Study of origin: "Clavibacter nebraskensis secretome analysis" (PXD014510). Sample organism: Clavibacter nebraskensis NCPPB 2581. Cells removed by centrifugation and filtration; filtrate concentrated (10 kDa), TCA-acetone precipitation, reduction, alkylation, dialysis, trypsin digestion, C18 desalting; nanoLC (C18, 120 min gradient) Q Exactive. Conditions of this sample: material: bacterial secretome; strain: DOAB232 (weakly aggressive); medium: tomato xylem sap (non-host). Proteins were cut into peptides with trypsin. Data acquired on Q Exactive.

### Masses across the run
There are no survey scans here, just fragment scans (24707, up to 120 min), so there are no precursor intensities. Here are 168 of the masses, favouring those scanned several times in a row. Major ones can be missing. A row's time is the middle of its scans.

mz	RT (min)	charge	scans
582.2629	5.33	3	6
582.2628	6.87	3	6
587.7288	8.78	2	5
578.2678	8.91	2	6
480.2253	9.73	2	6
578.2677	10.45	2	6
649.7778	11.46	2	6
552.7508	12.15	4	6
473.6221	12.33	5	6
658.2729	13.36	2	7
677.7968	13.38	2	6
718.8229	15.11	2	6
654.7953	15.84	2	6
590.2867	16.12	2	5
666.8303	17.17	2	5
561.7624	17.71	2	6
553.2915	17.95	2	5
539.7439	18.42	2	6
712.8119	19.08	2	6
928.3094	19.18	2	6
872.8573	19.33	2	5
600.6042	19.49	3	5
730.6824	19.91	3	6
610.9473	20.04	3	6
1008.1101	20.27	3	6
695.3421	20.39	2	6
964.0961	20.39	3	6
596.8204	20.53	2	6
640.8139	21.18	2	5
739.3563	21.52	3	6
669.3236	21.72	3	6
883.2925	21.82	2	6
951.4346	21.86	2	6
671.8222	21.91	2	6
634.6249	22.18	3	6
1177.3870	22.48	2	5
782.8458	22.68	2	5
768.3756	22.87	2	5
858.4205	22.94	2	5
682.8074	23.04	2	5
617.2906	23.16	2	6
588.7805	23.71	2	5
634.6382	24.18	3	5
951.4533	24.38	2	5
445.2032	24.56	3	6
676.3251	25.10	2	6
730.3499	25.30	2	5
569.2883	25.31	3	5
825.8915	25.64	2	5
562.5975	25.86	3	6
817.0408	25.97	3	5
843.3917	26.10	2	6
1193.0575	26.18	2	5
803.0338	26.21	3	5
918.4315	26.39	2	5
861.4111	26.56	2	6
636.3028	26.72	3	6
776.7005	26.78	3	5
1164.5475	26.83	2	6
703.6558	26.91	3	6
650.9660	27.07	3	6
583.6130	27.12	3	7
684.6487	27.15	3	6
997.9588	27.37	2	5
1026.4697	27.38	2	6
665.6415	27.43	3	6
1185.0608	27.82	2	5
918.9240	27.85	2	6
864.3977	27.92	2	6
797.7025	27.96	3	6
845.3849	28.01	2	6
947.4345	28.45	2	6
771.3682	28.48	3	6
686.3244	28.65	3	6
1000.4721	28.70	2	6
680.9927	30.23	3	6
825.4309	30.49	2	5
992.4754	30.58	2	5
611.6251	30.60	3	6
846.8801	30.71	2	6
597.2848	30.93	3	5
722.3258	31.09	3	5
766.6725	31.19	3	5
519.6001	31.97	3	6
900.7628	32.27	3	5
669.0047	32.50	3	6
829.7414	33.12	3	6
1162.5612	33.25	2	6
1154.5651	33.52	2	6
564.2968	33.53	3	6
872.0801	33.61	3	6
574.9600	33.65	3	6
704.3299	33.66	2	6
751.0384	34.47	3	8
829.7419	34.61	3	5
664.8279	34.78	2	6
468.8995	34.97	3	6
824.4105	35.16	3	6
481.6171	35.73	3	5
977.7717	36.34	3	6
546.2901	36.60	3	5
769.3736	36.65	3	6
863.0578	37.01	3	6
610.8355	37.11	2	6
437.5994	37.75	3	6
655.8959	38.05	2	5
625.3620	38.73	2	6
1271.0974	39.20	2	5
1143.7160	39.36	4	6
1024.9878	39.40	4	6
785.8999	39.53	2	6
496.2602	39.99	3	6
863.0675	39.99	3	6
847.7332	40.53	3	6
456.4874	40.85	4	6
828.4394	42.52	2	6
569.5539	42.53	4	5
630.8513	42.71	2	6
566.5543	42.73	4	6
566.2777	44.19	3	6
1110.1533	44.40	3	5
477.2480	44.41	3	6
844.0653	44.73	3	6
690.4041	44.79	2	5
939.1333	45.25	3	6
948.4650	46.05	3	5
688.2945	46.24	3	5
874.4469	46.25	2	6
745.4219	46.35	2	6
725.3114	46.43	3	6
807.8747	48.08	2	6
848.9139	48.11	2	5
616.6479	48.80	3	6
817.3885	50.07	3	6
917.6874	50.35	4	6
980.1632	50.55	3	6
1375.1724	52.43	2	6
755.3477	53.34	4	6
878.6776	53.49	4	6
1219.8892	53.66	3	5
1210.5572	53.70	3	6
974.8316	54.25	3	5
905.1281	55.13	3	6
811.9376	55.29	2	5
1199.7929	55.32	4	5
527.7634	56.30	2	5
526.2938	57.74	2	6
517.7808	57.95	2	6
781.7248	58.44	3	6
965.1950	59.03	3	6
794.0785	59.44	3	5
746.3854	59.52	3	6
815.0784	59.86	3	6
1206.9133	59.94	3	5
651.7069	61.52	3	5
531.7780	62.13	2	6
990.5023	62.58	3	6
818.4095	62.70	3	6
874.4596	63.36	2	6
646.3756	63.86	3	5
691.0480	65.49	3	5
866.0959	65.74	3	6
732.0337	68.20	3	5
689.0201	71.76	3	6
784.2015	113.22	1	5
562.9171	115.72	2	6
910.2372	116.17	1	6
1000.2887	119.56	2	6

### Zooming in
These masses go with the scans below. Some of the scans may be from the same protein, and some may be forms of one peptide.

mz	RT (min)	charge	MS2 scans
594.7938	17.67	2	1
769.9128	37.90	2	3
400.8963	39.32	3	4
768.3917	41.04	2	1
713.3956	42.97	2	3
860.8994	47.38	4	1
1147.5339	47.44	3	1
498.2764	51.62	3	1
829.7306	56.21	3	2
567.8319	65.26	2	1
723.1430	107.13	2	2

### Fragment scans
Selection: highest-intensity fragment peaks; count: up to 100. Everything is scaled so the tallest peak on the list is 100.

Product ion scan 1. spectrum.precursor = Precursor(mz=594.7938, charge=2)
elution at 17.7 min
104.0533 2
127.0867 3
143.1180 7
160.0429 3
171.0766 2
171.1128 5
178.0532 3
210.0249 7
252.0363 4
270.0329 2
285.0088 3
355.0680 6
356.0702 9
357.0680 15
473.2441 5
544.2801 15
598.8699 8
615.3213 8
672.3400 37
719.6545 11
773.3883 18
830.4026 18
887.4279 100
Peak annotations: 473.2441 -> y4, 544.2801 -> y5 +A, 615.3213 -> y6 +A, 672.3400 -> y7 +G, 773.3883 -> y8 +T, 830.4026 -> y9 +G, 887.4279 -> y10 +G, 171.1128 -> b2 +AV, 143.1180 -> a2, 104.0533 -> imm(M)
Top candidate: AVMGGTGAASNPR
Match confidence: confident

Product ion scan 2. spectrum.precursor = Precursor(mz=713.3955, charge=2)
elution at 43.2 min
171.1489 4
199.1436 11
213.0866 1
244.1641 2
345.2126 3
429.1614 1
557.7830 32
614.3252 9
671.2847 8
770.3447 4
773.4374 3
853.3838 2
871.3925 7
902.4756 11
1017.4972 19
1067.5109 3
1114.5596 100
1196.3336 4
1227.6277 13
Peak annotations: 244.1641 -> y2 +PK, 345.2126 -> y3 +T, 773.4374 -> y7, 902.4756 -> y8 +E, 1017.4972 -> y9 +D, 1114.5596 -> y10 +P, 557.7830 -> y10^2, 614.3252 -> y11^2 +L, 199.1436 -> b2 +VV, 171.1489 -> a2, 213.0866 -> internal PD, 429.1614 -> internal PDES, 671.2847 -> internal PDESEL
Top candidate: VVLPDESELVTPK
Match confidence: confident

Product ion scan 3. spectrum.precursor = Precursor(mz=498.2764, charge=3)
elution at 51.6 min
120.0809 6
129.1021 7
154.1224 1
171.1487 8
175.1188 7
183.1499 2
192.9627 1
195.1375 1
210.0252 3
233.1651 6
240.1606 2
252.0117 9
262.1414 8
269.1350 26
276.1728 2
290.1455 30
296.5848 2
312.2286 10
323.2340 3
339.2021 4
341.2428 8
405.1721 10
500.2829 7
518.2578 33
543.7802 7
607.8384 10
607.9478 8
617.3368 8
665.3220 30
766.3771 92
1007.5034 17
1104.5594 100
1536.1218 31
Peak annotations: 175.1188 -> y1 +R, 290.1455 -> y2 +D, 405.1721 -> y3 +D, 518.2578 -> y4 +I, 665.3220 -> y5 +F, 766.3771 -> y6 +T, 1007.5034 -> y8 +LQ, 1104.5594 -> y9 +P, 543.7802 -> y9-H2O^2, 607.8384 -> y10-H2O^2, 233.1651 -> a2, 276.1728 -> internal FK, 339.2021 -> internal PLQ, 120.0809 -> imm(F)
Top candidate: IFKPLQTFIDDR
Match confidence: confident

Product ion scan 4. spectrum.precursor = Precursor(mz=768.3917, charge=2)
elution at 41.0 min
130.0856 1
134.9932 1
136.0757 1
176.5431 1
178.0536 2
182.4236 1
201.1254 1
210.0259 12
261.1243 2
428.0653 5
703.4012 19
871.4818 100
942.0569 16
Peak annotations: 703.4012 -> y7, 871.4818 -> y9 +PA, 261.1243 -> b2 +YP, 130.0856 -> y1-NH3, 136.0757 -> imm(Y)
Top candidate: YPAEGFPAPSSALTK
Match confidence: possible

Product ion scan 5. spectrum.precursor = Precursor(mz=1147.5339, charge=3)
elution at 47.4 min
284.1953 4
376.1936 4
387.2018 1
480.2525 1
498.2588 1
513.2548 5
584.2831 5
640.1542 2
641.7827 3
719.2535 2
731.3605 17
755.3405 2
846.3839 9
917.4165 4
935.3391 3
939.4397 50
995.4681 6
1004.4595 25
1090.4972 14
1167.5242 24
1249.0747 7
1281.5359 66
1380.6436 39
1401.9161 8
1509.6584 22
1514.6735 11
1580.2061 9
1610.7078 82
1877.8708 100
Peak annotations: 376.1936 -> y4, 513.2548 -> y5 +H, 584.2831 -> y6 +A, 731.3605 -> y7 +F, 846.3839 -> y8 +D, 917.4165 -> y9 +A, 1004.4595 -> y10 +S, 1167.5242 -> y11 +Y, 1281.5359 -> y12 +N, 1380.6436 -> y13 +V, 1509.6584 -> y14 +E, 755.3405 -> y14^2, 1610.7078 -> y15 +T, 1877.8708 -> y18 +PGI, 939.4397 -> y18^2, 1249.0747 -> y24^2, 284.1953 -> b3 +VIA, 1090.4972 -> b10-NH3, 498.2588 -> internal PGITE
Top candidate: VIAMAQNTDYGVGDQPGITEVNYSADFAHGGSR
Match confidence: probable

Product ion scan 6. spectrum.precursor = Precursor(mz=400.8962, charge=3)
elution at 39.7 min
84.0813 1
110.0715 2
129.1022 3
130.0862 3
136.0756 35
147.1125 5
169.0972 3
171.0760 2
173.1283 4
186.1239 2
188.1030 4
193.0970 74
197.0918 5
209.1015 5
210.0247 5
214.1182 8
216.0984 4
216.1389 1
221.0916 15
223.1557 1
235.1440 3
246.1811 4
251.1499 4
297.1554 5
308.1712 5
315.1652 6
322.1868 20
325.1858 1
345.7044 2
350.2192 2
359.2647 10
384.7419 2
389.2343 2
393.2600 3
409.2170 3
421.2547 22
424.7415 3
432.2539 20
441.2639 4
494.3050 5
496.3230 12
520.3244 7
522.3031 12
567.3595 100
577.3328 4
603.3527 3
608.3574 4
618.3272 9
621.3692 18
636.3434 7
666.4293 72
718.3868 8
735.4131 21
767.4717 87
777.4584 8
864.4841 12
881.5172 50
Peak annotations: 147.1125 -> y1 +K, 246.1811 -> y2 +V, 359.2647 -> y3 +L, 496.3230 -> y4 +H, 567.3595 -> y5 +A, 666.4293 -> y6 +V, 767.4717 -> y7 +T, 881.5172 -> y8 +N, 441.2639 -> y8^2, 221.0916 -> b2 +GY, 129.1022 -> y1-H2O, 130.0862 -> y1-NH3, 864.4841 -> y8-NH3, 432.2539 -> y8-H2O^2, 193.0970 -> a2, 186.1239 -> internal VN-CO, 188.1030 -> internal NT-CO, 209.1015 -> internal AH, 214.1182 -> internal VN, 216.0984 -> internal NT, 223.1557 -> internal HL-CO, 251.1499 -> internal HL, 297.1554 -> internal VNT-H2O, 308.1712 -> internal VAH, 315.1652 -> internal VNT, 322.1868 -> internal AHL, 350.2192 -> internal HLV, 409.2170 -> internal TVAH, 421.2547 -> internal VAHL, 84.0813 -> imm(K-NH3), 110.0715 -> imm(H), 136.0756 -> imm(Y)
Top candidate: GYVNTVAHLVK
Match confidence: confident

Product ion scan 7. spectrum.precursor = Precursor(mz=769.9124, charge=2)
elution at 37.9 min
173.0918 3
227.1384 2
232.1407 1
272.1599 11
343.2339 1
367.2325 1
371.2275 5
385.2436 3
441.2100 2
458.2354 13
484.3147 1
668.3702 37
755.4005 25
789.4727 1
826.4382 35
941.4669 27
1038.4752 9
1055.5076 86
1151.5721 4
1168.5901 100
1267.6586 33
Peak annotations: 232.1407 -> y2 +GR, 458.2354 -> y4 +PE, 668.3702 -> y6 +PL, 755.4005 -> y7 +S, 826.4382 -> y8 +A, 941.4669 -> y9 +D, 1055.5076 -> y10 +N, 1168.5901 -> y11 +L, 1267.6586 -> y12 +V, 173.0918 -> b2 +TA, 272.1599 -> b3 +V, 371.2275 -> b4 +V, 484.3147 -> b5 +L, 441.2100 -> y4-NH3, 1038.4752 -> y10-NH3, 1151.5721 -> y11-NH3, 343.2339 -> a4
Top candidate: TAVVLNDASPLPEGR
Match confidence: confident

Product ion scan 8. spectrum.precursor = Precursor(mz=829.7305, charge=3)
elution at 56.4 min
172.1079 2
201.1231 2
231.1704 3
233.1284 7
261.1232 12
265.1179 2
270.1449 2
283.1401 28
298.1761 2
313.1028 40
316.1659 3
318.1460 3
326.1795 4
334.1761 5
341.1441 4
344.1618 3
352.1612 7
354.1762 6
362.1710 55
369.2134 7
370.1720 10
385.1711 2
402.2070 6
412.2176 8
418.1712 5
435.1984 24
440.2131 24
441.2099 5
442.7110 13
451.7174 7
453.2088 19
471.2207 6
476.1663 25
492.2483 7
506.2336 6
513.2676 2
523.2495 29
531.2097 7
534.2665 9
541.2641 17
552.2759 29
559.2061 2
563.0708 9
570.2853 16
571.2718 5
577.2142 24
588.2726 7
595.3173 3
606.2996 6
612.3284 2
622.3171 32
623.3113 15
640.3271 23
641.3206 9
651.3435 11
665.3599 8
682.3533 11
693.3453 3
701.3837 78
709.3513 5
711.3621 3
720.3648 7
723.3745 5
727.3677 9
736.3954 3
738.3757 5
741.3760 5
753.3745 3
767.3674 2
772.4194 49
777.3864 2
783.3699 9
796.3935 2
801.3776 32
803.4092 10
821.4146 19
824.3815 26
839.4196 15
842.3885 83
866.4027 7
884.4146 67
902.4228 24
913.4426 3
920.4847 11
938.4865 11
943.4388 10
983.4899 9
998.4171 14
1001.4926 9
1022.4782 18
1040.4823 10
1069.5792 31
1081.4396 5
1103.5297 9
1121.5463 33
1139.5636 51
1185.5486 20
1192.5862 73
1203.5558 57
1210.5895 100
Peak annotations: none made
Top candidate: unidentified

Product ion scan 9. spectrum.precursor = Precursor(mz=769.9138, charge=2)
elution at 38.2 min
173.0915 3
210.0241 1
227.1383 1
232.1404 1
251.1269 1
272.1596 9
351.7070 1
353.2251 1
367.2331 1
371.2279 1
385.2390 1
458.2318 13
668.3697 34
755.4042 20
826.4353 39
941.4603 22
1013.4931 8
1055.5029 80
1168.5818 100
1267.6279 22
Same precursor as scan 7 and at about the same time. Shared peaks include scan 7's y2, y4, y6, y7, y8, y9, y10 and y11.
Peak annotations: 232.1404 -> y2 +GR, 458.2318 -> y4 +PE, 668.3697 -> y6 +PL, 755.4042 -> y7 +S, 826.4353 -> y8 +A, 941.4603 -> y9 +D, 1055.5029 -> y10 +N, 1168.5818 -> y11 +L, 173.0915 -> b2 +TA, 272.1596 -> b3 +V, 371.2279 -> b4 +V, 353.2251 -> b4-H2O
Top candidate: TAVVLNDASPLPEGR
Match confidence: confident

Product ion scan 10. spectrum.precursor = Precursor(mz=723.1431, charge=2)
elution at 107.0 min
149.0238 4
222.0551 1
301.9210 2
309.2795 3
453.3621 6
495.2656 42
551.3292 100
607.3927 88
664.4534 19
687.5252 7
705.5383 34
Peak annotations: none made
Top candidate: no reliable match

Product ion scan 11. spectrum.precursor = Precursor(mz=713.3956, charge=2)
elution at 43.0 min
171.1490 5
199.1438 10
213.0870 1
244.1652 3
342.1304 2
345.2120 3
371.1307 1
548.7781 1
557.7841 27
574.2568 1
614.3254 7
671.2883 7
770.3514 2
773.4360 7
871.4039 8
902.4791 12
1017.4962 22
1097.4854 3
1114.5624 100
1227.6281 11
Same precursor as scan 2 and at about the same time. Shared peaks include that scan's y2, y3, y7, y8, y9, y10, y10^2 and y11^2.
Peak annotations: 244.1652 -> y2 +PK, 345.2120 -> y3 +T, 773.4360 -> y7, 902.4791 -> y8 +E, 1017.4962 -> y9 +D, 1114.5624 -> y10 +P, 557.7841 -> y10^2, 614.3254 -> y11^2 +L, 199.1438 -> b2 +VV, 548.7781 -> y10-H2O^2, 171.1490 -> a2, 213.0870 -> internal PD, 342.1304 -> internal PDE, 671.2883 -> internal PDESEL
Top candidate: VVLPDESELVTPK
Match confidence: confident

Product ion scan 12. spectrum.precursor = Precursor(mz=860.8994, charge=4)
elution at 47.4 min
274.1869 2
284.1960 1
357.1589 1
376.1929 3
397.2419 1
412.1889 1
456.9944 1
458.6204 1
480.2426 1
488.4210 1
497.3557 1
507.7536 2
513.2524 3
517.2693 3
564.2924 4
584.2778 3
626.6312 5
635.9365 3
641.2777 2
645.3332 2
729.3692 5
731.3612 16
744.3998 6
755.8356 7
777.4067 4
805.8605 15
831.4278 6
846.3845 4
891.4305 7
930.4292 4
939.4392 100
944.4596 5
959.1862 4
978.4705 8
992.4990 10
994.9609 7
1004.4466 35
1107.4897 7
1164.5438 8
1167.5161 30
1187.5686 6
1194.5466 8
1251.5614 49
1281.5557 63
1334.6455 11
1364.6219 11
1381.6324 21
Same neutral mass as scan 5, at another charge and at about the same time. Recurring here: that scan's y4, y5, y7, y8, y10, y11, y12 and y18^2.
Peak annotations: 376.1929 -> y4, 513.2524 -> y5 +H, 731.3612 -> y7 +FA, 846.3845 -> y8 +D, 1004.4466 -> y10 +SA, 1167.5161 -> y11 +Y, 1281.5557 -> y12 +N, 641.2777 -> y12^2, 805.8605 -> y15^2 +TEV, 939.4392 -> y18^2 +PGI, 626.6312 -> y18^3, 284.1960 -> b3 +VIA, 944.4596 -> b9, 1164.5438 -> b11 +YG, 930.4292 -> y18-H2O^2, 994.9609 -> y19-NH3^2
Top candidate: VIAMAQNTDYGVGDQPGITEVNYSADFAHGGSR
Match confidence: probable

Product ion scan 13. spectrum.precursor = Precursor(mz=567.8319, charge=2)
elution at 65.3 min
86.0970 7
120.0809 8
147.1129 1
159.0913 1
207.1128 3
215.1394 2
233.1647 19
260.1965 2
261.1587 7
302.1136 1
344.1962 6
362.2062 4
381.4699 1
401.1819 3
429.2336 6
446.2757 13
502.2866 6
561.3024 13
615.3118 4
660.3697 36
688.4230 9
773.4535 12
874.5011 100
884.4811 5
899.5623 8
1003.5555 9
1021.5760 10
Peak annotations: 147.1129 -> y1 +K, 260.1965 -> y2 +L, 446.2757 -> y3 +W, 561.3024 -> y4 +D, 660.3697 -> y5 +V, 773.4535 -> y6 +L, 874.5011 -> y7 +T, 1021.5760 -> y8 +F, 261.1587 -> b2 +IF, 362.2062 -> b3 +T, 1003.5555 -> y8-H2O, 502.2866 -> y8-H2O^2, 344.1962 -> b3-H2O, 233.1647 -> a2, 215.1394 -> internal TL, 302.1136 -> internal DW, 401.1819 -> internal VDW, 429.2336 -> internal TLVD, 86.0970 -> imm(L/I), 120.0809 -> imm(F), 159.0913 -> imm(W)
Top candidate: IFTLVDWLK
Match confidence: confident

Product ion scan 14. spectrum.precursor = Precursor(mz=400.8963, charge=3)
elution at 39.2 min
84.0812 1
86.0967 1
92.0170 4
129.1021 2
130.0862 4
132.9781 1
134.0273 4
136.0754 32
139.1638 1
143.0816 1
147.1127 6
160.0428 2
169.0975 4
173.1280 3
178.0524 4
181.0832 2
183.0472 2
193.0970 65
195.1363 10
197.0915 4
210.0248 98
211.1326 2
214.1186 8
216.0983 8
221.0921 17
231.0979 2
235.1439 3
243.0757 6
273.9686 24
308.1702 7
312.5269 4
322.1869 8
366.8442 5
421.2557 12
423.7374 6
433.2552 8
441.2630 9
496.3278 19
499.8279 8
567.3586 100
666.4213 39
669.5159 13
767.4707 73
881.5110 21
The same precursor as scan 6. Shared peaks include scan 6's b2, y1, y4, y5, y6, y7, y8 and y8^2.
Peak annotations: 147.1127 -> y1 +K, 496.3278 -> y4 +HLV, 567.3586 -> y5 +A, 666.4213 -> y6 +V, 767.4707 -> y7 +T, 881.5110 -> y8 +N, 441.2630 -> y8^2, 221.0921 -> b2 +GY, 129.1021 -> y1-H2O, 130.0862 -> y1-NH3, 193.0970 -> a2, 214.1186 -> internal VN, 216.0983 -> internal NT, 308.1702 -> internal VAH, 322.1869 -> internal AHL, 421.2557 -> internal VAHL, 84.0812 -> imm(K-NH3), 86.0967 -> imm(L/I), 136.0754 -> imm(Y)
Top candidate: GYVNTVAHLVK
Match confidence: confident

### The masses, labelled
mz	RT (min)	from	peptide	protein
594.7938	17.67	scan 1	AVMGGTGAASNPR	pbpC
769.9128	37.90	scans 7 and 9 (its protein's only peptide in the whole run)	TAVVLNDASPLPEGR	Regulator of SigK (A0AAI8ZJX8) (rests on one peptide)
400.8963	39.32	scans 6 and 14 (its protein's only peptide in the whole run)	GYVNTVAHLVK	rpmD (rests on one peptide)
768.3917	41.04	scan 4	YPAEGFPAPSSALTK (uncertain)	pbpC, if the peptide is right
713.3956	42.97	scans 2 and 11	VVLPDESELVTPK	pbpC
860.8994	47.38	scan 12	VIAMAQNTDYGVGDQPGITEVNYSADFAHGGSR	pbpC
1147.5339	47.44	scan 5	VIAMAQNTDYGVGDQPGITEVNYSADFAHGGSR	pbpC
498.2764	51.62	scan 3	IFKPLQTFIDDR	pbpC
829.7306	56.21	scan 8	not assigned	-
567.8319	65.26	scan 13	IFTLVDWLK	pbpC
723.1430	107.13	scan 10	not assigned	-

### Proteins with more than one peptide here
- Scans 1, 2, 3, 5, 11, 12 and 13: 5 peptides of Penicillin-binding protein (pbpC, A0AAI8ZH46). These scans cover residues 393-425, 435-443, 576-588, 609-621 and 680-691 of its 743 residues. Scan 4 may belong here too.